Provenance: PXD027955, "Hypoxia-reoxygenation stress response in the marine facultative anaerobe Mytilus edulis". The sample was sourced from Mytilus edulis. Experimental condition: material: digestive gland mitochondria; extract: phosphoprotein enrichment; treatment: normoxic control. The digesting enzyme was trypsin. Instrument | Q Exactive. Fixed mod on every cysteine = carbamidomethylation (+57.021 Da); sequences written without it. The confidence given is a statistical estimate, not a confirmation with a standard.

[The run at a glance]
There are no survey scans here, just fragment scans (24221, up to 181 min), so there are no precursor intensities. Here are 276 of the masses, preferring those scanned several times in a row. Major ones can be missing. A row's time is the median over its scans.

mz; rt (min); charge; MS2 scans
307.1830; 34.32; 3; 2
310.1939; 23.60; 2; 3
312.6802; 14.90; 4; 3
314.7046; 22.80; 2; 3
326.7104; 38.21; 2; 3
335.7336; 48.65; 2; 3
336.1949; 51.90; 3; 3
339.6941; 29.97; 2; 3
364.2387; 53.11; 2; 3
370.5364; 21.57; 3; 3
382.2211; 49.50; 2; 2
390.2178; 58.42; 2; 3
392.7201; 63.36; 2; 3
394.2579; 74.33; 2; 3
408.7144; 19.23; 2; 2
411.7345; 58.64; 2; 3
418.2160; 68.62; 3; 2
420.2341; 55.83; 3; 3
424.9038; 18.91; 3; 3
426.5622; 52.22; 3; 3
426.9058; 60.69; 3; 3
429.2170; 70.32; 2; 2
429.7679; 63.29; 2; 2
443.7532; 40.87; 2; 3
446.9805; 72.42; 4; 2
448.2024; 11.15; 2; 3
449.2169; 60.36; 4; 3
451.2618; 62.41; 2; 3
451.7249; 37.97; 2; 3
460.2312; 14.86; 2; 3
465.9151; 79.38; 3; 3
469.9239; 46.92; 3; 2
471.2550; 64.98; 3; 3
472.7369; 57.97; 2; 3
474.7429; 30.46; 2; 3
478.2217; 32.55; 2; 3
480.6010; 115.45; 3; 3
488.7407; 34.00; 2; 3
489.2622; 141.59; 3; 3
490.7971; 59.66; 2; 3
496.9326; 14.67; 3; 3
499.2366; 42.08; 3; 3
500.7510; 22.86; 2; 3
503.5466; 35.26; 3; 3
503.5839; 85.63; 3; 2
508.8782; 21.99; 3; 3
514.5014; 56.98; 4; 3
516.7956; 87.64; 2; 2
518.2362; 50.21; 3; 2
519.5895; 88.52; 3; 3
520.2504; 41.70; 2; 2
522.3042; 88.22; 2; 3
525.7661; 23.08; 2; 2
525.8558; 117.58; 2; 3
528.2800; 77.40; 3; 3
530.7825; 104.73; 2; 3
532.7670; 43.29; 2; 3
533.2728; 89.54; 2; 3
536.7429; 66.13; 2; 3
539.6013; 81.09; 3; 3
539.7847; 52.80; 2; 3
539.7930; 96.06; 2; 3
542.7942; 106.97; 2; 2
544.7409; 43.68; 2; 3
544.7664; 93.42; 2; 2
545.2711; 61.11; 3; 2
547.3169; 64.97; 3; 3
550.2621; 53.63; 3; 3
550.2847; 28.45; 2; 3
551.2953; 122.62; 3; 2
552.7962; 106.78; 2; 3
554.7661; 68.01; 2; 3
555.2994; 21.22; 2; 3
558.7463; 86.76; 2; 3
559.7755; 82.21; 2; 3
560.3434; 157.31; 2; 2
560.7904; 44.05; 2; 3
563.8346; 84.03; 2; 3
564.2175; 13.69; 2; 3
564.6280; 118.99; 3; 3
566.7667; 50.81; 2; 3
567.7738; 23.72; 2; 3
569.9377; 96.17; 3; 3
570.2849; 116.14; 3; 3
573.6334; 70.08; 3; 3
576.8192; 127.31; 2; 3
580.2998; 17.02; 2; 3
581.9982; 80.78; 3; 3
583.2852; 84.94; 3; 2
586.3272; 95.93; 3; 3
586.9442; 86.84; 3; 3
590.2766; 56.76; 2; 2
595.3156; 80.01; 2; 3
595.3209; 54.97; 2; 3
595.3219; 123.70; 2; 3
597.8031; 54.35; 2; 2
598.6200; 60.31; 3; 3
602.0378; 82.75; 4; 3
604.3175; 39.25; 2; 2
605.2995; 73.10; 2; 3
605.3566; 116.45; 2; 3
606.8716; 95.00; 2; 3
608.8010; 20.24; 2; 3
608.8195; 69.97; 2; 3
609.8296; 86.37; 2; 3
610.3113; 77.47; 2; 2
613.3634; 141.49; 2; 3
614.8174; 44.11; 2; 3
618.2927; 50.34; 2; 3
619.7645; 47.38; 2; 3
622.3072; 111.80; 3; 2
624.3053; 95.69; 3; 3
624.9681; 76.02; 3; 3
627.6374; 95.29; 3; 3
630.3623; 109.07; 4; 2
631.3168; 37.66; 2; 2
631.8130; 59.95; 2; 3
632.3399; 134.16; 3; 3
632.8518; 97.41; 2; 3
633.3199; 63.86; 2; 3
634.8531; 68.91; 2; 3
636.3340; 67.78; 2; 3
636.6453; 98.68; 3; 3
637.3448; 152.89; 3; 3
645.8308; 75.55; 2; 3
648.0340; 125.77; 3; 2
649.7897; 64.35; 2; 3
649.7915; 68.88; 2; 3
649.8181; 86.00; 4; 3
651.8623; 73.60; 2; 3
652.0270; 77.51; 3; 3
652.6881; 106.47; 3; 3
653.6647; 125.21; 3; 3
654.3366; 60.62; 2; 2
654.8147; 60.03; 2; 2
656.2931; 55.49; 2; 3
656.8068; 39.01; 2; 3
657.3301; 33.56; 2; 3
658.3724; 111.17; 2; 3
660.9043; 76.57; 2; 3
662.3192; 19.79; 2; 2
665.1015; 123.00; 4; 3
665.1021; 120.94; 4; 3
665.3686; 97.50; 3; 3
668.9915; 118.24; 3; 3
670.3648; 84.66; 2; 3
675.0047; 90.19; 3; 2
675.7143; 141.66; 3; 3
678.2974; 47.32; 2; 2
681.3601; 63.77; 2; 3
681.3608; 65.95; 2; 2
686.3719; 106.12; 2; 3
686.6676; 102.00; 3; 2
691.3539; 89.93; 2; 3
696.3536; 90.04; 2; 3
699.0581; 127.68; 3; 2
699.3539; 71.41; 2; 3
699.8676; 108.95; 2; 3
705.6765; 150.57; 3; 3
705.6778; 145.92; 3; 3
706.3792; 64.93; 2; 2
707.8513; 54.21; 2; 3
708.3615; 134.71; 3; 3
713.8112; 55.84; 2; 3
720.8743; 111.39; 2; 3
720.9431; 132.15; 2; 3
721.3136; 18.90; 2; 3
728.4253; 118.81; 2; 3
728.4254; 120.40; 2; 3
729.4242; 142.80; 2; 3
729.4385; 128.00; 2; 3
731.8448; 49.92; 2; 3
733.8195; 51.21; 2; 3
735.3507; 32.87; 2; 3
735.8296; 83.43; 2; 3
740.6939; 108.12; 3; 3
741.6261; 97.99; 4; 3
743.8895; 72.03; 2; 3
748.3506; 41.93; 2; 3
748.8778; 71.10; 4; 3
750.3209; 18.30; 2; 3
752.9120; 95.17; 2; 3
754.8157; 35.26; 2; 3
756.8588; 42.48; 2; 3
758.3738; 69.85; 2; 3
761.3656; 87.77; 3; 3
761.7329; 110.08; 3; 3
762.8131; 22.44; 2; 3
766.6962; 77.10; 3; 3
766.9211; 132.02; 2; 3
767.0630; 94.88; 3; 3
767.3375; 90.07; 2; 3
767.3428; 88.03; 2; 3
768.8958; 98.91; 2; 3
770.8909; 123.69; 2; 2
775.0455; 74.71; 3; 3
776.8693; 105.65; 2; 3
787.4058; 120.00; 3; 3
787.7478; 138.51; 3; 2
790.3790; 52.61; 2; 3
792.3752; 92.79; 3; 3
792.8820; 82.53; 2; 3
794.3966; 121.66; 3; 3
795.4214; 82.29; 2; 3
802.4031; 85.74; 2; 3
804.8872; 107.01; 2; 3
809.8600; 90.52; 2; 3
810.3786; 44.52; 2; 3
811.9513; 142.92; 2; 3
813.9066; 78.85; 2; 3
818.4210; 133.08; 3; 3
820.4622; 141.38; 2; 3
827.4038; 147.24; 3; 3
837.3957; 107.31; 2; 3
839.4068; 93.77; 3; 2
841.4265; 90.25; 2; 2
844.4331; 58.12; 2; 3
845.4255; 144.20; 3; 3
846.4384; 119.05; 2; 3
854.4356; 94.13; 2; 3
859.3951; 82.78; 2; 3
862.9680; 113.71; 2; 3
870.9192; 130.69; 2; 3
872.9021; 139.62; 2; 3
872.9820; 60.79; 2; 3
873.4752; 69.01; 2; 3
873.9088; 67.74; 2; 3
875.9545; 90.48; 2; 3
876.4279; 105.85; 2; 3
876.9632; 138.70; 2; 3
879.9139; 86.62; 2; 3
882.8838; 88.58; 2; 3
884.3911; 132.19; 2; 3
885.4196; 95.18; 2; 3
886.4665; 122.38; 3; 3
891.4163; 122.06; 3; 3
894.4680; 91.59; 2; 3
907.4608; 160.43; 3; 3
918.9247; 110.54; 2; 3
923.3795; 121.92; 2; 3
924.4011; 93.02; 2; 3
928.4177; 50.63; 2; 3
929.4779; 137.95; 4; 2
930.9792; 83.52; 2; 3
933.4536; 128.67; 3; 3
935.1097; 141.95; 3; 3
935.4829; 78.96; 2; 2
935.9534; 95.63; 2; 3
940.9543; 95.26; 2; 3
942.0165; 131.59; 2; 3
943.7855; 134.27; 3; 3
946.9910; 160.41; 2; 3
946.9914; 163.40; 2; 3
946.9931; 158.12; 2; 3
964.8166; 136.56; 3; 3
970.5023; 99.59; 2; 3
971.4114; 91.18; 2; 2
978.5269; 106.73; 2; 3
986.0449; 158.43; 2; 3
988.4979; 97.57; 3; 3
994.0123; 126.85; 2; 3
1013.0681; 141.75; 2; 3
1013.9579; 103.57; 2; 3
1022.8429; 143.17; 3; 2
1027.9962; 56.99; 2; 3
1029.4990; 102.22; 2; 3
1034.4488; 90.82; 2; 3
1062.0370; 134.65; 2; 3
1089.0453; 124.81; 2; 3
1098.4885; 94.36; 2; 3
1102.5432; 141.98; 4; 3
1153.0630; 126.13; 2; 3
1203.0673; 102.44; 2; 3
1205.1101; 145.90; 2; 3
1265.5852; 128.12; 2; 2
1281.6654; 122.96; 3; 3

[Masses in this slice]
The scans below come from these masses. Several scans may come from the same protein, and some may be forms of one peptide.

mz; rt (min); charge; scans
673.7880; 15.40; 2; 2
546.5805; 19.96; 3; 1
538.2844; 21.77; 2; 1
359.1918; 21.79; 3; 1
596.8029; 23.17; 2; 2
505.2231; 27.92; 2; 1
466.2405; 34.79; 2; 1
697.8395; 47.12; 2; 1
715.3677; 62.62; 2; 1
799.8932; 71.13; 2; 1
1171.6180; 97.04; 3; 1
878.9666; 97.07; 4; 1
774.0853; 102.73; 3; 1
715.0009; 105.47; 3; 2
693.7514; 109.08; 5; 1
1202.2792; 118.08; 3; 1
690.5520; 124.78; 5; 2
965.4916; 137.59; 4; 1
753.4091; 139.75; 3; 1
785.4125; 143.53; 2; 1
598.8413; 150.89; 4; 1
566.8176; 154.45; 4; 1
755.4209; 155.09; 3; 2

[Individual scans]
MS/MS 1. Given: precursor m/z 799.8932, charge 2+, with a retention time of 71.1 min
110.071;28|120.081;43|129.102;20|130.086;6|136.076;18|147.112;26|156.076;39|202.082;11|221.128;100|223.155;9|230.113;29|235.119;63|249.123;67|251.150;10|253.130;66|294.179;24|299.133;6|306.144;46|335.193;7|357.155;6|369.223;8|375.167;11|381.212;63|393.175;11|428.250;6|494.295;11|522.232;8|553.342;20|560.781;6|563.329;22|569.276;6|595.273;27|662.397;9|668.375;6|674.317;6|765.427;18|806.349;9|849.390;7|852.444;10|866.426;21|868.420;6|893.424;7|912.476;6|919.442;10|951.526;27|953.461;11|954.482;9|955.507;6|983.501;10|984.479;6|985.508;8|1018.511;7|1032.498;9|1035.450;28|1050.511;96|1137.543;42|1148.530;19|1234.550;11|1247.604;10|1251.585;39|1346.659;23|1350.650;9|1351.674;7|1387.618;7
Peak annotations: 147.112 y1 +K | 335.193 y3 +ST | 595.273 y5 +ME | 866.426 y8 +GTL | 953.461 y9 +S | 1050.511 y10 +P | 1137.543 y11 +S | 569.276 y11(2+) | 1251.585 y12 +N | 1350.650 y13 +V | 249.123 b2 +TF | 129.102 y1-H2O | 130.086 y1-NH3 | 1032.498 y10-H2O | 1234.550 y12-NH3 | 221.128 a2 | 299.133 NSP internal | 120.081 imm. F
ID: TFVNSPSGTLMESTK
Confidence: very strong, 99%
Competing matches: none

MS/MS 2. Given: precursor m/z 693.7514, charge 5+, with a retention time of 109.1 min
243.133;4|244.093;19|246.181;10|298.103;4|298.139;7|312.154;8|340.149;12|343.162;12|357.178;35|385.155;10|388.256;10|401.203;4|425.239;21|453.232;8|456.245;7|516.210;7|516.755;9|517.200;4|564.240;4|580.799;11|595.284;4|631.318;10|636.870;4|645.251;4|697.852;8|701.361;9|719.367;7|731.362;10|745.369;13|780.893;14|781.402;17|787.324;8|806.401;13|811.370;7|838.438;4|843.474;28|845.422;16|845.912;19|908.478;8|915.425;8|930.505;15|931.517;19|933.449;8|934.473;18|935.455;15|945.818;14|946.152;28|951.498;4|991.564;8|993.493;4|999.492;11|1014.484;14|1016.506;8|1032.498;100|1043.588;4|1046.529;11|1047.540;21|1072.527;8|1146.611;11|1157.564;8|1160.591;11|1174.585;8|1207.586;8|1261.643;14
Peak annotations: 246.181 y2 +VK | 388.256 y4 +AA | 719.367 y6 +W[Oxidation]E | 806.401 y7 +S | 935.455 y8 +E | 1032.498 y9 +P | 516.755 y9(2+) | 1160.591 y10 +K | 580.799 y10(2+) | 1261.643 y11 +T | 631.318 y11(2+) | 745.369 y13(2+) +DL | 780.893 y14(2+) +A | 845.422 y15(2+) +E | 951.498 y17(2+) +IV | 945.818 y25(3+) | 357.178 b3 +LNE | 701.361 y6-H2O | 1014.484 y9-H2O | 340.149 b3-NH3 | 453.232 b4-NH3 | 243.133 EL internal | 244.093 NE internal | 298.139 PEA internal | 401.203 ADLT internal | 456.245 TKPE internal | 516.210 PESW[Oxidation] internal | 564.240 PEAEH internal | 645.251 PESW[Oxidation]E internal | 781.402 y14(2+) iso1 | 946.152 y25(3+) iso1
ID: LNELCPEAEHKLEIVEADLTKPESW[Oxidation]EAAVK
Confidence: weak, 40%
Competing matches: none

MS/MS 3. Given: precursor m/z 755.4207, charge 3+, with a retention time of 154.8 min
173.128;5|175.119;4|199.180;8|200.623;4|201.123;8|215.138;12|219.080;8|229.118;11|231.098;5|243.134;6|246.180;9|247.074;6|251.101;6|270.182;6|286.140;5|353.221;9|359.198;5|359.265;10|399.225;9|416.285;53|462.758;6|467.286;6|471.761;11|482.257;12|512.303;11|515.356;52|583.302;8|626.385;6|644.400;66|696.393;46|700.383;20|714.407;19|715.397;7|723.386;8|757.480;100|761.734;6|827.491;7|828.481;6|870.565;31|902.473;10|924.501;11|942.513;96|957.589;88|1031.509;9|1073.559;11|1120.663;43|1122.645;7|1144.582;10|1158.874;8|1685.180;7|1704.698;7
Peak annotations: 246.180 y2 +VK | 359.265 y3 +L | 416.285 y4 +G | 515.356 y5 +V | 644.400 y6 +E | 757.480 y7 +I | 870.565 y8 +L | 957.589 y9 +S | 1120.663 y10 +Y | 243.134 b2 +EI | 714.407 b6 | 827.491 b7 +I | 942.513 b8 +D | 471.761 b8(2+) | 1073.559 b9 +M | 1144.582 b10 +A | 626.385 y6-H2O | 353.221 b3-H2O | 482.257 b4-H2O | 583.302 b5-H2O | 696.393 b6-H2O | 924.501 b8-H2O | 462.758 b8-H2O(2+) | 215.138 a2 | 173.128 SL-CO internal | 201.123 SL internal | 219.080 DM-CO internal | 229.118 ID internal | 231.098 ET internal | 247.074 DM internal | 251.101 YS internal | 270.182 VGL internal | 286.140 EVG internal | 399.225 IEVG internal
ID: EIKETLIDMAYSLIEVGLVK
Confidence: very strong, 99%
Competing matches: none

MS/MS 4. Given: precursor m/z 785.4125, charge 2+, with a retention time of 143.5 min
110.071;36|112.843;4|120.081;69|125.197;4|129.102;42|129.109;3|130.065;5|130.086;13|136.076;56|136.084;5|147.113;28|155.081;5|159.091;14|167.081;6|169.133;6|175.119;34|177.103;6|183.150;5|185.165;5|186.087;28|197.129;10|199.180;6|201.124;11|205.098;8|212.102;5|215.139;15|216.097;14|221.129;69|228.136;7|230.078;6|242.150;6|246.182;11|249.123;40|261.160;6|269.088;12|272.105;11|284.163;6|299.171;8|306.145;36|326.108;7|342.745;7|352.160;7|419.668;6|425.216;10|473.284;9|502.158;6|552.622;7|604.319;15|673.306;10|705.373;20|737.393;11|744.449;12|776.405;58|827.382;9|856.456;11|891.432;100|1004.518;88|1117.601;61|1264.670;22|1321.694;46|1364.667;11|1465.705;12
Peak annotations: nothing assigned
ID: not identified

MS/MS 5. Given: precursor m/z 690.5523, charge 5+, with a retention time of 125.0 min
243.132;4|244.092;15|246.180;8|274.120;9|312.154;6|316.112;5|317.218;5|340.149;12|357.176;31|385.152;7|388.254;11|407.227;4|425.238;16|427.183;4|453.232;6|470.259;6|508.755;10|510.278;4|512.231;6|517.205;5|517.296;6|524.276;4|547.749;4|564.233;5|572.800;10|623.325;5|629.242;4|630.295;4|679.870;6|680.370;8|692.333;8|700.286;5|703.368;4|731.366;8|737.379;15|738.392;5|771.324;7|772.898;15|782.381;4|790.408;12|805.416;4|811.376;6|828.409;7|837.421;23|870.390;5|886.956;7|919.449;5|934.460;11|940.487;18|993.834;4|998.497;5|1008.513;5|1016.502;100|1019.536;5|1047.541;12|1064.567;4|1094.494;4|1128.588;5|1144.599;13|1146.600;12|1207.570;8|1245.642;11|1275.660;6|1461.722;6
Peak annotations: 246.180 y2 +VK | 317.218 y3 +A | 388.254 y4 +A | 517.296 y5 +E | 703.368 y6 +W | 790.408 y7 +S | 919.449 y8 +E | 1016.502 y9 +P | 508.755 y9(2+) | 1144.599 y10 +K | 572.800 y10(2+) | 1245.642 y11 +T | 623.325 y11(2+) | 679.870 y12(2+) +L | 737.379 y13(2+) +D | 772.898 y14(2+) +A | 837.421 y15(2+) +E | 886.956 y16(2+) +V | 1064.567 y19(2+) +LEI | 940.487 y25(3+) | 993.834 y26(3+) +C | 357.176 b3 +LNE | 470.259 b4 +L | 630.295 b5 +C | 782.381 b13(2+) | 998.497 y9-H2O | 828.409 y15-H2O(2+) | 340.149 b3-NH3 | 453.232 b4-NH3 | 243.132 EL internal | 244.092 NE internal | 274.120 LC internal | 316.112 EAD internal | 427.183 PEAE internal | 517.205 NELC internal | 692.333 PEAEHK internal | 680.370 y12(2+) iso1
ID: LNELCPEAEHKLEIVEADLTKPESWEAAVK
Confidence: very strong, 99%
Competing matches: none

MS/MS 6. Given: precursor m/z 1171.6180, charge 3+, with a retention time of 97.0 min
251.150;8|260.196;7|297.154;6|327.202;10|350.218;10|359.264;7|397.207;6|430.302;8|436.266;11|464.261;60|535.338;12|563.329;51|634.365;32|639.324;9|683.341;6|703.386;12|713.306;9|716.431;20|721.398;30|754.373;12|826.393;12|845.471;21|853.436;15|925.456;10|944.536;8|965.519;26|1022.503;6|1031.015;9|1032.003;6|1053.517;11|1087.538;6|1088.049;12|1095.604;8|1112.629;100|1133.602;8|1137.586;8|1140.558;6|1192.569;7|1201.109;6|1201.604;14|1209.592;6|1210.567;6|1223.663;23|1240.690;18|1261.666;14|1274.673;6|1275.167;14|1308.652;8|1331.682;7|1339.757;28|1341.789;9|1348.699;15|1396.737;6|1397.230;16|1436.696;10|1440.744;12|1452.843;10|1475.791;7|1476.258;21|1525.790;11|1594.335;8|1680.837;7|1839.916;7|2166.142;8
Peak annotations: 260.196 y2 +LK | 359.264 y3 +V | 430.302 y4 +A | 716.431 y7 +GTQ | 845.471 y8 +E | 944.536 y9 +V | 1112.629 y11 +PA | 1240.690 y12 +Q | 1339.757 y13 +V | 1452.843 y14 +I | 1274.673 y24(2+) | 327.202 b3 +NVI | 464.261 b4 +H | 563.329 b5 +V | 634.365 b6 +A | 721.398 b7 +S | 965.519 b9 +PF | 1133.602 b11 +PA | 1261.666 b12 +Q | 1348.699 b13 +S | 1087.538 b20(2+) | 1201.109 b22(2+) +VQ | 1095.604 y11-NH3 | 1223.663 y12-NH3 | 703.386 b7-H2O | 1331.682 b13-NH3 | 436.266 a4 | 535.338 a5 | 251.150 IH internal | 297.154 PAQ internal | 350.218 VIH internal | 397.207 PAVE internal | 713.306 PKDENE internal | 1201.604 b22(2+) iso1 | 1275.167 y24(2+) iso1
ID: NVIHVASPFPAQSPKDENEIVQPAVEGTQAVLK
Confidence: very strong, 99%
Competing matches: none

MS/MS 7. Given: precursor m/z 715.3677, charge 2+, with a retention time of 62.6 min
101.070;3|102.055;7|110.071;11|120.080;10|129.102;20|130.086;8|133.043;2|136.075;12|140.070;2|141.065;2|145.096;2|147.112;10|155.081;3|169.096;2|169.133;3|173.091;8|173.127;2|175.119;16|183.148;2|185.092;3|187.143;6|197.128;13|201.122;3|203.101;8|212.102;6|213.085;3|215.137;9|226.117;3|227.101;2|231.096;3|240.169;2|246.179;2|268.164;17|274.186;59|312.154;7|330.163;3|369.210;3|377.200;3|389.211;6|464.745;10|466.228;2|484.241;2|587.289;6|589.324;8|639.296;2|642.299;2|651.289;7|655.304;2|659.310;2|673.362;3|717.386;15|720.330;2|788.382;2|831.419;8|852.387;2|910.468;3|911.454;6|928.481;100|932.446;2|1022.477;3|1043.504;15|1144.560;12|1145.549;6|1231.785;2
Peak annotations: 175.119 y1 +R | 274.186 y2 +V | 389.211 y3 +D | 589.324 y5 +TV | 717.386 y7 +GA | 831.419 y8 +N | 928.481 y9 +P | 464.745 y9(2+) | 1043.504 y10 +D | 1144.560 y11 +T | 173.091 b2 +AT | 910.468 y9-H2O | 911.454 y9-NH3 | 155.081 b2-H2O | 268.164 b3-H2O | 369.210 b4-H2O | 484.241 b5-H2O | 145.096 a2 | 173.127 TV-CO internal | 185.092 DP-CO internal | 187.143 TL-CO internal | 197.128 TL-H2O internal | 201.122 TV internal | 212.102 PN internal | 213.085 DP internal | 215.137 TL internal | 312.154 LTD-H2O internal | 330.163 LTD internal
ID: ATLTDPNGATVDVR
Confidence: very strong, 99%
Competing matches: none

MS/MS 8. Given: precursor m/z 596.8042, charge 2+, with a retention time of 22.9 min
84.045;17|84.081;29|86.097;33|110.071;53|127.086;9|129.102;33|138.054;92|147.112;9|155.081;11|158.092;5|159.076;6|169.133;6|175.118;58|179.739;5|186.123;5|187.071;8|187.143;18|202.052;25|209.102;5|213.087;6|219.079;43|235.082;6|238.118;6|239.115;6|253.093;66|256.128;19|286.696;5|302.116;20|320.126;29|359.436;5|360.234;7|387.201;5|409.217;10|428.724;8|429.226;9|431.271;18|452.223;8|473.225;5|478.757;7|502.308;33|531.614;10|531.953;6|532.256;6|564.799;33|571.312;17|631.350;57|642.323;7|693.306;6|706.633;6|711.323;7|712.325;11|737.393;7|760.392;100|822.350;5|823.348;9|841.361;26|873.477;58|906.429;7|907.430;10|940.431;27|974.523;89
Peak annotations: 175.118 y1 +R | 360.234 y3 +GK | 431.271 y4 +A | 502.308 y5 +A | 631.350 y6 +E | 760.392 y7 +E | 873.477 y8 +L | 974.523 y9 +T | 219.079 b2 +AM[Oxidation] | 320.126 b3 +T | 158.092 y1-NH3 | 428.724 y8-NH3(2+) | 478.757 y9-H2O(2+) | 155.081 b2-CH4SO | 256.128 b3-CH4SO | 302.116 b3-H2O | 564.799 precursor-CH4SO(2+) | 186.123 GK internal | 473.225 TLEE internal | 84.045 imm. E-H2O | 84.081 imm. K-NH3 | 86.097 imm. L/I
ID: AM[Oxidation]TLEEAAGKR
Confidence: very strong, 99%
Competing matches: none

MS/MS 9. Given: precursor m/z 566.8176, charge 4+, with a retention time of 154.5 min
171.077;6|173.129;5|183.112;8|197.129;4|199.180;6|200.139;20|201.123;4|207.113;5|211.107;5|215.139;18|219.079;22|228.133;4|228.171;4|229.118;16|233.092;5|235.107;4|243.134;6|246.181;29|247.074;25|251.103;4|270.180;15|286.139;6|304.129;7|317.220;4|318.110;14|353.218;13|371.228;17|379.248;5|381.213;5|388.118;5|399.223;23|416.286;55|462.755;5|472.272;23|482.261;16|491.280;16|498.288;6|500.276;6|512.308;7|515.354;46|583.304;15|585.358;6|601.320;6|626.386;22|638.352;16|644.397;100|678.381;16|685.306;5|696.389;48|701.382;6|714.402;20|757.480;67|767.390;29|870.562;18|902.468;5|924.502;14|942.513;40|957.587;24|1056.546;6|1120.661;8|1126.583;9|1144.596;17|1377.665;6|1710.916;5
The same neutral mass as scan 3, at another charge and at about the same time. Recurring here: scan 3's y2, y4, y5, y6, y7, y8, y9 and y10.
Peak annotations: 246.181 y2 +VK | 416.286 y4 +GL | 515.354 y5 +V | 644.397 y6 +E | 757.480 y7 +I | 379.248 y7(2+) | 870.562 y8 +L | 957.587 y9 +S | 1120.661 y10 +Y | 243.134 b2 +EI | 371.228 b3 +K | 500.276 b4 +E | 601.320 b5 +T | 714.402 b6 +L | 942.513 b8 +ID | 1144.596 b10 +MA | 228.171 y2-H2O | 626.386 y6-H2O | 353.218 b3-H2O | 482.261 b4-H2O | 583.304 b5-H2O | 696.389 b6-H2O | 924.502 b8-H2O | 462.755 b8-H2O(2+) | 1126.583 b10-H2O | 1377.665 b12-NH3 | 215.139 a2 | 173.129 SL-CO internal | 183.112 SL-H2O internal | 201.123 SL internal | 207.113 AY-CO internal | 219.079 DM-CO internal | 229.118 ID internal | 233.092 YS-H2O internal | 235.107 AY internal | 247.074 DM internal | 251.103 YS internal | 270.180 VGL internal | 286.139 EVG internal | 318.110 DMA internal | 399.223 IEVG internal
ID: EIKETLIDMAYSLIEVGLVK
Confidence: very strong, 99%
Competing matches: none

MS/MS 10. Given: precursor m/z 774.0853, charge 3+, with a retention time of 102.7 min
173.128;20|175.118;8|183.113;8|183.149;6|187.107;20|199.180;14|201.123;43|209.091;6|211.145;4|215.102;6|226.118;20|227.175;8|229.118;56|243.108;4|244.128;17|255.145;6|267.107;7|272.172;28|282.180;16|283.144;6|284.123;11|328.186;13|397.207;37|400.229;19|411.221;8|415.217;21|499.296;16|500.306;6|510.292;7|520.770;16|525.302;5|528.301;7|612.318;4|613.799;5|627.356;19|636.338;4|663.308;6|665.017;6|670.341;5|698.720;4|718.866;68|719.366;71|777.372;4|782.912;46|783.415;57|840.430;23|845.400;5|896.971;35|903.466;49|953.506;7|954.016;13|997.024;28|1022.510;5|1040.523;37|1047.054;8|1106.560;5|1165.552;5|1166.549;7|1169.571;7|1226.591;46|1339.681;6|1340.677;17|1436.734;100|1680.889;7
Peak annotations: 175.118 y1 +R | 272.172 y2 +P | 400.229 y3 +Q | 499.296 y4 +V | 627.356 y5 +Q | 903.466 y7 +EF | 1040.523 y8 +H | 520.770 y8(2+) | 1169.571 y9 +E | 1226.591 y10 +G | 613.799 y10(2+) | 1339.681 y11 +L | 670.341 y11(2+) | 1436.734 y12 +P | 718.866 y12(2+) | 782.912 y13(2+) +K | 840.430 y14(2+) +D | 896.971 y15(2+) +L | 953.506 y16(2+) +I | 997.024 y17(2+) +S | 665.017 y17(3+) | 229.118 b2 +LD | 328.186 b3 +V | 415.217 b4 +S | 528.301 b5 +I | 255.145 y2-NH3 | 1022.510 y8-H2O | 397.207 b4-H2O | 510.292 b5-H2O | 201.123 a2 | 500.306 a5 | 183.149 PL-CO internal | 187.107 VS internal | 199.180 IL-CO internal | 211.145 PL internal | 215.102 DV internal | 226.118 QP internal | 227.175 IL internal | 244.128 DK internal | 267.107 EH internal | 663.308 PLGEHE internal | 719.366 y12(2+) iso1 | 783.415 y13(2+) iso1 | 954.016 y16(2+) iso1
ID: LDVSILDKPLGEHEFQVQPR
Confidence: very strong, 99%
Competing matches: none

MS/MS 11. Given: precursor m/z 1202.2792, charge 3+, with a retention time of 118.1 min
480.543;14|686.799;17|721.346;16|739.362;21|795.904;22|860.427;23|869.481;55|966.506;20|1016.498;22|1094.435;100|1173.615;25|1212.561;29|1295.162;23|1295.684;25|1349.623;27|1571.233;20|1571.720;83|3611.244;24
Peak annotations: 1016.498 y9 | 1212.561 b10 | 1349.623 b11 +H | 739.362 b12(2+) +K | 795.904 b13(2+) +L | 860.427 b14(2+) +E | 966.506 b16(2+) +IV | 1295.162 b22(2+)
ID: RLNELCPEAEHKLEIVEADLTKPESWEAAVK
Confidence: weak, 60%
Competing matches: none

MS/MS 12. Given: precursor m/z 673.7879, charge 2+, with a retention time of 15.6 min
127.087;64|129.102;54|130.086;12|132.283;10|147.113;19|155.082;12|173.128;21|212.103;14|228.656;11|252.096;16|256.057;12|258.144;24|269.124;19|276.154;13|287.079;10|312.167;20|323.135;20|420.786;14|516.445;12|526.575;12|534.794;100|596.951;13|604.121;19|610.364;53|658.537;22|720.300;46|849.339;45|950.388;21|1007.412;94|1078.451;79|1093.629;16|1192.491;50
Peak annotations: 147.113 y1 +K | 276.154 y2 +E | 720.300 y6 | 849.339 y7 +E | 950.388 y8 +T | 1007.412 y9 +G | 1078.451 y10 +A | 1192.491 y11 +N | 155.082 b2 +GP | 269.124 b3 +N | 129.102 y1-H2O | 130.086 y1-NH3 | 258.144 y2-H2O | 252.096 b3-NH3 | 323.135 b4-NH3 | 127.087 a2 | 212.103 PN internal
ID: GPNAGTEGEEEEK
Confidence: very strong, 99%
Competing matches: none

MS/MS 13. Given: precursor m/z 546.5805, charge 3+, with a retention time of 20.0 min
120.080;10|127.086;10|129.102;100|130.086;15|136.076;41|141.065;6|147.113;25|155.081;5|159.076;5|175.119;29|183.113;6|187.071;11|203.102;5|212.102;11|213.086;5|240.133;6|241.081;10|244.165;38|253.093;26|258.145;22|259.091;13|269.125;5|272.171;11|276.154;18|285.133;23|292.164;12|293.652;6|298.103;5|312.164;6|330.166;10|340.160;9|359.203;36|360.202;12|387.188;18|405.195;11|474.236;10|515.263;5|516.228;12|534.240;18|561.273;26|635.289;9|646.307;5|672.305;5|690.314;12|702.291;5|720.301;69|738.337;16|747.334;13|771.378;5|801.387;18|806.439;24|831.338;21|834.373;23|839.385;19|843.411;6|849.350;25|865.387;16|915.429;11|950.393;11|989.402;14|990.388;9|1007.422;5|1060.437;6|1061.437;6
Against scan 12, this peptide measures about 291.16 Da heavier. Shared peaks include scan 12's y1, y2, y6, y7, y8 and y9.
Peak annotations: 147.113 y1 +K | 276.154 y2 +E | 405.195 y3 +E | 203.102 y3(2+) | 534.240 y4 +E | 720.301 y6 +GE | 849.350 y7 +E | 950.393 y8 +T | 1007.422 y9 +G | 292.164 b2 +YK | 129.102 y1-H2O | 130.086 y1-NH3 | 258.145 y2-H2O | 387.188 y3-H2O | 516.228 y4-H2O | 702.291 y6-H2O | 831.338 y7-H2O | 989.402 y9-H2O | 990.388 y9-NH3 | 1060.437 y10-H2O | 1061.437 y10-NH3 | 771.378 b8-H2O | 269.125 GPN internal | 340.160 GPNA internal | 136.076 imm. Y
ID: YKGPNAGTEGEEEEK
Confidence: very strong, 99%
Competing matches: none

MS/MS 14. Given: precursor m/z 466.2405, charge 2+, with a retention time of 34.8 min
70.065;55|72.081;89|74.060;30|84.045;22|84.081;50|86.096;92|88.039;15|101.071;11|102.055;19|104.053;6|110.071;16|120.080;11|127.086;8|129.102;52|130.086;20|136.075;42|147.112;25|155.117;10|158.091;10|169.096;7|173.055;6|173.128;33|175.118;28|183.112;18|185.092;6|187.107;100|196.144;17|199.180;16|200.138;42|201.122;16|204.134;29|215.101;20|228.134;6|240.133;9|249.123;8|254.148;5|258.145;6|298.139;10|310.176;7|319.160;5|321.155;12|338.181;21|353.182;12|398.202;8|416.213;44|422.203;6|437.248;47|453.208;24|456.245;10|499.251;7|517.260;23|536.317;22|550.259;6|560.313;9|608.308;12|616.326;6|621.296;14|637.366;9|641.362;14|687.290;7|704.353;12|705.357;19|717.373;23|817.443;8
Peak annotations: 147.112 y1 +K | 204.134 y2 +G | 319.160 y3 +D | 416.213 y4 +P | 517.260 y5 +T | 616.326 y6 +V | 717.373 y7 +T | 215.101 b2 +DV | 129.102 y1-H2O | 130.086 y1-NH3 | 398.202 y4-H2O | 499.251 y5-H2O | 298.139 b3-H2O | 88.039 a1 | 187.107 a2 | 70.065 imm. P | 72.081 imm. V | 74.060 imm. T | 84.081 imm. K-NH3
ID: DVTVTPDGK
Confidence: very strong, 99%
Competing matches: none

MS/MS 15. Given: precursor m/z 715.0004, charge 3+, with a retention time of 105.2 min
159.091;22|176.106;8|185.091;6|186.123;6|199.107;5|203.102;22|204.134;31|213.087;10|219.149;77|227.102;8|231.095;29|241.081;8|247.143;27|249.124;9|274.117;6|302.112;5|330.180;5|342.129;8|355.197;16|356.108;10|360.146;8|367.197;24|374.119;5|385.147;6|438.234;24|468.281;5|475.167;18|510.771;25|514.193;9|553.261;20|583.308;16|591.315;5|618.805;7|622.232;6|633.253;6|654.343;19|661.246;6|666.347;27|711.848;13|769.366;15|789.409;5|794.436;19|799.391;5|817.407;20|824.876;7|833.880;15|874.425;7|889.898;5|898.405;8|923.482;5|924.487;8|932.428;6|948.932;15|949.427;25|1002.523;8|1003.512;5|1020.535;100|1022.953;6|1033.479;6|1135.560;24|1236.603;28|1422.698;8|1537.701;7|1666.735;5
Peak annotations: 204.134 y2 +GK | 367.197 y3 +Y | 438.234 y4 +A | 553.261 y5 +D | 666.347 y6 +L | 794.436 y7 +K | 923.482 y8 +E | 1020.535 y9 +P | 510.771 y9(2+) | 1135.560 y10 +D | 1236.603 y11 +T | 618.805 y11(2+) | 1422.698 y12 +W | 711.848 y12(2+) | 1537.701 y13 +D | 769.366 y13(2+) | 833.880 y14(2+) +E | 898.405 y15(2+) +E | 948.932 y16(2+) +T | 247.143 b2 +VF | 186.123 y2-H2O | 1002.523 y9-H2O | 1003.512 y9-NH3 | 824.876 y14-H2O(2+) | 889.898 y15-NH3(2+) | 330.180 b3-H2O | 219.149 a2 | 185.091 DP-CO internal | 199.107 PE-CO internal | 203.102 TE-CO internal | 213.087 DP internal | 227.102 PE internal | 231.095 TE internal | 249.124 FT internal | 274.117 DW-CO internal | 302.112 DW internal | 342.129 DPE internal | 355.197 PEK internal | 356.108 EED-H2O internal | 374.119 EED internal | 468.281 PEKL internal | 475.167 TEED internal | 583.308 PEKLD internal | 654.343 PEKLDA internal | 159.091 imm. W | 949.427 y16(2+) iso1
ID: VFTEEDWTDPEKLDAYGK
Confidence: very strong, 99%
Competing matches: none

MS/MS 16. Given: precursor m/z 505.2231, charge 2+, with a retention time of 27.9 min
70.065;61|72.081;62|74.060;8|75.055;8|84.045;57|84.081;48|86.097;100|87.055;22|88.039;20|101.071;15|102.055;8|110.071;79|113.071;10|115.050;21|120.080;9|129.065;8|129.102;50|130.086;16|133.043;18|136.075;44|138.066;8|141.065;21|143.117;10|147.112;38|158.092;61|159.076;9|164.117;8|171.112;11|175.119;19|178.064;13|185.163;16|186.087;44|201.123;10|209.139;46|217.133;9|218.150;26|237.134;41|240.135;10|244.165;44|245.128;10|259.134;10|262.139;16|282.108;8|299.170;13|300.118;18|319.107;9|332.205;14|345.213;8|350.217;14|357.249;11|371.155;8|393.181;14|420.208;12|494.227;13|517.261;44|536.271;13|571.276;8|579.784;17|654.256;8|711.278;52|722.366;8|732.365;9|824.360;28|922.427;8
Peak annotations: 147.112 y1 +K | 262.139 y2 +D | 393.181 y3 +M | 494.227 y4 +T | 654.256 y5 +C | 711.278 y6 +G | 824.360 y7 +I | 186.087 b2 +NA | 299.170 b3 +I | 129.102 y1-H2O | 130.086 y1-NH3 | 87.055 a1 | 158.092 a2 | 319.107 GCT internal | 74.060 imm. T | 84.081 imm. K-NH3 | 86.097 imm. L/I | 88.039 imm. D | 133.043 imm. C(cam)
ID: NAIGCTMDK
Confidence: very strong, 99%
Competing matches: none

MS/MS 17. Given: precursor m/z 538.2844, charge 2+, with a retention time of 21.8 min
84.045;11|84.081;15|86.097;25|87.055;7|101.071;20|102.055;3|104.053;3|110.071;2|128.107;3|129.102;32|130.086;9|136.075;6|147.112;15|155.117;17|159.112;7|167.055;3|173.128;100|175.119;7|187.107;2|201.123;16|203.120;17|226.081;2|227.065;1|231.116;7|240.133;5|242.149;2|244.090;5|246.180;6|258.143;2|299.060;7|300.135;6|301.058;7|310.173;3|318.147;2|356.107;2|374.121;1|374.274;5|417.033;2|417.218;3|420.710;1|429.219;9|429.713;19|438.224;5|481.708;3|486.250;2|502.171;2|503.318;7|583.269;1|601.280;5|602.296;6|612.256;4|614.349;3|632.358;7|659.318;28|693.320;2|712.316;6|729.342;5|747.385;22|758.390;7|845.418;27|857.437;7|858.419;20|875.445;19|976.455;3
Peak annotations: 147.112 y1 +K | 246.180 y2 +V | 374.274 y3 +K | 503.318 y4 +E | 632.358 y5 +E | 747.385 y6 +D | 875.445 y7 +Q | 438.224 y7(2+) | 201.123 b2 +SL | 129.102 y1-H2O | 130.086 y1-NH3 | 614.349 y5-H2O | 857.437 y7-H2O | 858.419 y7-NH3 | 429.219 y7-H2O(2+) | 429.713 y7-NH3(2+) | 486.250 y8-NH3(2+) | 173.128 a2 | 240.133 EK-H2O internal | 242.149 LQ internal | 244.090 QD internal | 258.143 EK internal | 356.107 DEE-H2O internal | 374.121 DEE internal | 84.045 imm. E-H2O | 84.081 imm. K-NH3 | 86.097 imm. L/I | 101.071 imm. Q | 102.055 imm. E
ID: SLQDEEKVK
Confidence: very strong, 99%
Competing matches: none

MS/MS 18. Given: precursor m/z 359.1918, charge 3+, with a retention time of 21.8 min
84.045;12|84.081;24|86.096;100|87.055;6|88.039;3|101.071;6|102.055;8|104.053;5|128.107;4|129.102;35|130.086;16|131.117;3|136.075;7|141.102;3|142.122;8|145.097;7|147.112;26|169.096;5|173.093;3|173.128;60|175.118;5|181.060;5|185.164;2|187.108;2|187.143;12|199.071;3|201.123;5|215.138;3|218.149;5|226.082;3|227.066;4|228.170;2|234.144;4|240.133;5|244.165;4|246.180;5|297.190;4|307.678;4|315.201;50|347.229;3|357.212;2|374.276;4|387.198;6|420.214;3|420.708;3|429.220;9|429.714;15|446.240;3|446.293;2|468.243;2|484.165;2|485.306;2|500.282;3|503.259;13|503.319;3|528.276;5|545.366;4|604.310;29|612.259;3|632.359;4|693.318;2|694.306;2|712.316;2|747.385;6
The same neutral mass as scan 17, at another charge and at about the same time. The peaks in common include that scan's b2, y1, y2, y3, y4, y5 and y6.
Peak annotations: 147.112 y1 +K | 246.180 y2 +V | 374.276 y3 +K | 503.319 y4 +E | 632.359 y5 +E | 747.385 y6 +D | 201.123 b2 +SL | 129.102 y1-H2O | 130.086 y1-NH3 | 228.170 y2-H2O | 485.306 y4-H2O | 307.678 y5-H2O(2+) | 429.220 y7-H2O(2+) | 429.714 y7-NH3(2+) | 173.128 a2 | 357.212 EKV internal | 84.045 imm. E-H2O | 84.081 imm. K-NH3 | 86.096 imm. L/I | 88.039 imm. D | 101.071 imm. Q | 102.055 imm. E
ID: SLQDEEKVK
Confidence: very strong, 99%
Competing matches: none

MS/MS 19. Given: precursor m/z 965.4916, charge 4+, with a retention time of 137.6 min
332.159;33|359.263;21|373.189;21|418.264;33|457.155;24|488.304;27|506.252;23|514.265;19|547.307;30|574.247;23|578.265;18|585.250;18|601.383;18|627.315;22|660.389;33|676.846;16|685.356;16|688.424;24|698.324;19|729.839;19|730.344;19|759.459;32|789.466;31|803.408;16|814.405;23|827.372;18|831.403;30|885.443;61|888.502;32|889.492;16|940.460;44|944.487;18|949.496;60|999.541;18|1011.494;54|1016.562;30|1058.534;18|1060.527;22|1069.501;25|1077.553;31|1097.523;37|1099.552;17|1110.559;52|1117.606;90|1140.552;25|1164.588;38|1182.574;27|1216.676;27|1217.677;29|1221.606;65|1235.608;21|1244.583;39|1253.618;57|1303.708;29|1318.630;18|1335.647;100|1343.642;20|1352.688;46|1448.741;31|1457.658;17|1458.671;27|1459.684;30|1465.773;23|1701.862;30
Peak annotations: 359.263 y3 +IVK | 488.304 y4 +E | 601.383 y5 +L | 688.424 y6 +S | 789.466 y7 +T | 949.496 y8 +C | 1077.553 y9 +Q | 1164.588 y10 +S | 1221.606 y11 +G | 1335.647 y12 +N | 1448.741 y13 +I | 1701.862 y16 +GPV | 827.372 b7 | 940.460 b8 +I | 1069.501 b9 +E | 1182.574 b10 +L | 1253.618 b11 +A | 627.315 b11(2+) | 1352.688 b12 +V | 676.846 b12(2+) | 1465.773 b13 +I | 1060.527 y9-NH3 | 1318.630 y12-NH3 | 814.405 y15-NH3(2+) | 1235.608 b11-H2O | 332.159 PAY internal | 457.155 PDED internal | 585.250 PDEDK internal
ID: ELPDEDKIELAVINPAYVM[Oxidation]GPVINGSQCTSLEIVK selected as M+1
Confidence: weak, 55%
Competing matches: ELPDEDKIELAVIN[Deamidated]PAYVM[Oxidation]GPVINGSQCTSLEIVK [very weak, 35%]

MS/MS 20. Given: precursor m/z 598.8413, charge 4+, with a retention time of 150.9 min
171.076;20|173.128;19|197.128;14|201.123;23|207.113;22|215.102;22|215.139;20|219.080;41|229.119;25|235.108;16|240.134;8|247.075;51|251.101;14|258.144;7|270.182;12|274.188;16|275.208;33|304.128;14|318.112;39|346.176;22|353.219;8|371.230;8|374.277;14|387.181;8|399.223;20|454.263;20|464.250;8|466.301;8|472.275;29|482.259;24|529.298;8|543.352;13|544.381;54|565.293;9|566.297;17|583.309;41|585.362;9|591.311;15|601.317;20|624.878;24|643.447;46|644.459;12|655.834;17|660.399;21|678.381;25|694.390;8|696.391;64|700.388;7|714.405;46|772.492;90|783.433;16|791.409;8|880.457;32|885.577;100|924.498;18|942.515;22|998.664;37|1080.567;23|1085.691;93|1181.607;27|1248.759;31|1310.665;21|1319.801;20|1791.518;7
Compared with scan 9, the neutral mass is about 128.09 Da heavier. The peaks in common include that scan's b3, b5, b6 and b8. Moved by the same mass: scan 9's y2 to 374.277 (y3 here), y4 to 544.381 (y5 here), y5 to 643.447 (y6 here), y6 to 772.492 (y7 here), y7 to 885.577 (y8 here).
Peak annotations: 275.208 y2 +KK | 374.277 y3 +V | 544.381 y5 +GL | 643.447 y6 +V | 772.492 y7 +E | 885.577 y8 +I | 998.664 y9 +L | 1085.691 y10 +S | 543.352 y10(2+) | 1248.759 y11 +Y | 624.878 y11(2+) | 1319.801 y12 +A | 660.399 y12(2+) | 783.433 y14(2+) +DM | 371.230 b3 +EIK | 601.317 b5 +ET | 714.405 b6 +L | 942.515 b8 +ID | 353.219 b3-H2O | 482.259 b4-H2O | 583.309 b5-H2O | 696.391 b6-H2O | 924.498 b8-H2O | 215.139 a2 | 173.128 SL-CO internal | 201.123 SL internal | 207.113 AY-CO internal | 219.080 DM-CO internal | 229.119 ID internal | 235.108 AY internal | 240.134 KE-H2O internal | 247.075 DM internal | 251.101 YS internal | 258.144 KE internal | 270.182 VGL internal | 318.112 DMA internal | 399.223 IEVG internal | 472.275 IKET internal
ID: EIKETLIDMAYSLIEVGLVKK
Confidence: very strong, 98%
Competing matches: none
Likely interfering peptide: VDATVETSLGEKYEVR [z=3] - 215.102 b2 | 274.188 y2 | 566.297 y4 | 694.390 y5 | 880.457 y7 | 1080.567 y9 | 1310.665 y11

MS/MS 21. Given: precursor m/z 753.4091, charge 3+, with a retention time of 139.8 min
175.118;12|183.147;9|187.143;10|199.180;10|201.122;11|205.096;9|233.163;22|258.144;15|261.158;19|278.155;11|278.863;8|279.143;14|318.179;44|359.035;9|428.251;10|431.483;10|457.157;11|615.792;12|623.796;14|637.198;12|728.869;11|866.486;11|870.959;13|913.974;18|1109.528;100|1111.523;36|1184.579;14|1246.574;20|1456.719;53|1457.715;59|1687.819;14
Peak annotations: 175.118 y1 +R | 1109.528 y9 | 1246.574 y10 +H | 623.796 y10(2+) | 1456.719 y12 +PI | 728.869 y12(2+) | 913.974 y16(2+) | 261.158 b2 +LF | 318.179 b3 +G | 233.163 a2 | 201.122 LS internal | 205.096 FG internal | 258.144 GLS internal | 1457.715 y12 iso1
ID: LFGLSGLLPIHPMTYIEAER selected as M+1
Confidence: strong, 90%
Competing matches: none

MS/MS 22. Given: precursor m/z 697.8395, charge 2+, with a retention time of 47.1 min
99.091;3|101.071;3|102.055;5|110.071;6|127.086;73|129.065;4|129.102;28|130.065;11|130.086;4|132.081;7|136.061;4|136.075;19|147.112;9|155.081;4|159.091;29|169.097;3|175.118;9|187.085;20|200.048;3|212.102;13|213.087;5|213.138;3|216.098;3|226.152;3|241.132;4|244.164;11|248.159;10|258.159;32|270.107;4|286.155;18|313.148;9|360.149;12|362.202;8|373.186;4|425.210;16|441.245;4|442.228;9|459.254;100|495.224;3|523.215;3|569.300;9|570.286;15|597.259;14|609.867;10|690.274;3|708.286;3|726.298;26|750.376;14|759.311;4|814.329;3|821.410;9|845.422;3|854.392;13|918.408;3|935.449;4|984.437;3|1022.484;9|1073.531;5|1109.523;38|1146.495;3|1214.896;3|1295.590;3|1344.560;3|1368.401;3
Peak annotations: 147.112 y1 +K | 248.159 y2 +T | 362.202 y3 +N | 459.254 y4 +P | 750.376 y6 +YQ | 821.410 y7 +A | 935.449 y8 +N | 1022.484 y9 +S | 1109.523 y10 +S | 1295.590 y11 +W | 286.155 b2 +VW | 373.186 b3 +S | 129.102 y1-H2O | 130.086 y1-NH3 | 441.245 y4-H2O | 442.228 y4-NH3 | 569.300 y5-H2O | 570.286 y5-NH3 | 918.408 b8-H2O | 258.159 a2 | 212.102 PN internal | 216.098 NT internal | 313.148 PNT internal | 360.149 SSNA internal | 101.071 imm. Q | 136.075 imm. Y | 159.091 imm. W
ID: VWSSNAYQPNTK
Confidence: very strong, 99%
Competing matches: none

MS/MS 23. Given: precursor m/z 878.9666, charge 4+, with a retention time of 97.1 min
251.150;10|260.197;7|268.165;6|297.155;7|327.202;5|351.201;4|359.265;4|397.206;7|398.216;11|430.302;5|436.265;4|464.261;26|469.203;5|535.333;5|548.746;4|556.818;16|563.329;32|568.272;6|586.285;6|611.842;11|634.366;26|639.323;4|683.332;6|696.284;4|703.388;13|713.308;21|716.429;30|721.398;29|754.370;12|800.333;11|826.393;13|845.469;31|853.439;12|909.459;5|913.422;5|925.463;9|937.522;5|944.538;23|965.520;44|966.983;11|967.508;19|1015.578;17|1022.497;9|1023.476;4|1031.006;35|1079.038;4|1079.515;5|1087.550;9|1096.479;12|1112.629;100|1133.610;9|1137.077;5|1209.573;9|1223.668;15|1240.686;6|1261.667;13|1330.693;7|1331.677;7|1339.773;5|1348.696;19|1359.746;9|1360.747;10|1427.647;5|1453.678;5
Same neutral mass as scan 6, at another charge and at about the same time. The peaks in common include scan 6's y2, y3, y4, y7, y8, y9, y11 and y12.
Peak annotations: 260.197 y2 +LK | 359.265 y3 +V | 430.302 y4 +A | 716.429 y7 +GTQ | 845.469 y8 +E | 944.538 y9 +V | 1015.578 y10 +A | 1112.629 y11 +P | 556.818 y11(2+) | 1240.686 y12 +Q | 327.202 b3 +NVI | 464.261 b4 +H | 563.329 b5 +V | 634.366 b6 +A | 721.398 b7 +S | 965.520 b9 +PF | 1133.610 b11 +PA | 1261.667 b12 +Q | 1348.696 b13 +S | 909.459 b17(2+) | 1031.006 b19(2+) +NE | 1087.550 b20(2+) +I | 1137.077 b21(2+) +V | 1223.668 y12-NH3 | 611.842 y12-H2O(2+) | 703.388 b7-H2O | 1330.693 b13-H2O | 1331.677 b13-NH3 | 1022.497 b19-NH3(2+) | 1079.038 b20-NH3(2+) | 436.265 a4 | 535.333 a5 | 937.522 a9 | 251.150 IH internal | 268.165 PAV internal | 297.155 PAQ internal | 397.206 PAVE internal | 713.308 PKDENE internal
ID: NVIHVASPFPAQSPKDENEIVQPAVEGTQAVLK
Confidence: very strong, 99%
Competing matches: none

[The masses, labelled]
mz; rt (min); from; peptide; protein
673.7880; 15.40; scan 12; GPNAGTEGEEEEK; NAD-dependent epimerase/dehydratase domain-containing protein (A0A8S3SEA7)
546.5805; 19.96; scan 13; YKGPNAGTEGEEEEK; NAD-dependent epimerase/dehydratase domain-containing protein (A0A8S3SEA7)
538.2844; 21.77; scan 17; SLQDEEKVK; NAD-dependent epimerase/dehydratase domain-containing protein (A0A8S3SEA7)
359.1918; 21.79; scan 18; SLQDEEKVK; NAD-dependent epimerase/dehydratase domain-containing protein (A0A8S3SEA7)
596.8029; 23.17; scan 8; AM[Oxidation]TLEEAAGKR; NAD-dependent epimerase/dehydratase domain-containing protein (A0A8S3SEA7)
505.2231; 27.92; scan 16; NAIGCTMDK; B30.2/SPRY domain-containing protein (A0A8S3UXC0)
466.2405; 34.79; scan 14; DVTVTPDGK; B30.2/SPRY domain-containing protein (A0A8S3UXC0)
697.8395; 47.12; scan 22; VWSSNAYQPNTK; B30.2/SPRY domain-containing protein (A0A8S3UXC0)
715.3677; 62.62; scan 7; ATLTDPNGATVDVR; B30.2/SPRY domain-containing protein (A0A8S3UXC0)
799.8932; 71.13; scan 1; TFVNSPSGTLMESTK; B30.2/SPRY domain-containing protein (A0A8S3UXC0)
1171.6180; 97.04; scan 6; NVIHVASPFPAQSPKDENEIVQPAVEGTQAVLK; NAD-dependent epimerase/dehydratase domain-containing protein (A0A8S3SEA7)
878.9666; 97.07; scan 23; NVIHVASPFPAQSPKDENEIVQPAVEGTQAVLK; NAD-dependent epimerase/dehydratase domain-containing protein (A0A8S3SEA7)
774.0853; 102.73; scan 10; LDVSILDKPLGEHEFQVQPR; B30.2/SPRY domain-containing protein (A0A8S3UXC0)
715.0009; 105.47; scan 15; VFTEEDWTDPEKLDAYGK; NAD-dependent epimerase/dehydratase domain-containing protein (A0A8S3SEA7)
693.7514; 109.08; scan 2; LNELCPEAEHKLEIVEADLTKPESW[Oxidation]EAAVK (only a guess); NAD-dependent epimerase/dehydratase domain-containing protein (A0A8S3SEA7), if the peptide is right
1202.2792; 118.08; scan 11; RLNELCPEAEHKLEIVEADLTKPESWEAAVK (uncertain); NAD-dependent epimerase/dehydratase domain-containing protein (A0A8S3SEA7), if the peptide is right
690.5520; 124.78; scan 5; LNELCPEAEHKLEIVEADLTKPESWEAAVK; NAD-dependent epimerase/dehydratase domain-containing protein (A0A8S3SEA7)
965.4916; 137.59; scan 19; ELPDEDKIELAVINPAYVM[Oxidation]GPVINGSQCTSLEIVK selected as M+1 (uncertain); NAD-dependent epimerase/dehydratase domain-containing protein (A0A8S3SEA7)
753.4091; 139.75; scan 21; LFGLSGLLPIHPMTYIEAER selected as M+1; Small ribosomal subunit protein bS16m (A0A8S3TDY9)
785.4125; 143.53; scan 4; not assigned; -
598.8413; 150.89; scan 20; EIKETLIDMAYSLIEVGLVKK; NAD-dependent epimerase/dehydratase domain-containing protein (A0A8S3SEA7)
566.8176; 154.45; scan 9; EIKETLIDMAYSLIEVGLVK; NAD-dependent epimerase/dehydratase domain-containing protein (A0A8S3SEA7)
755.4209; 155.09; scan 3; EIKETLIDMAYSLIEVGLVK; NAD-dependent epimerase/dehydratase domain-containing protein (A0A8S3SEA7)

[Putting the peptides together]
- Scans 1, 7, 10, 14, 16 and 22: 6 peptides of B30.2/SPRY domain-containing protein (MEDL_60654, A0A8S3UXC0). These scans cover residues 156-167, 204-217, 240-259, 290-313 and 410-418 of its 478 residues.
- Scans 3, 5, 6, 8, 9, 12, 13, 15, 17, 18, 19, 20 and 23: 10 peptides of NAD-dependent epimerase/dehydratase domain-containing protein (MEDL_32712, A0A8S3SEA7). These scans cover residues 40-48, 50-79, 83-115, 149-166, 181-215, 245-255, 331-351 and 355-369 of its 450 residues. Scans 2 and 11 may belong here too.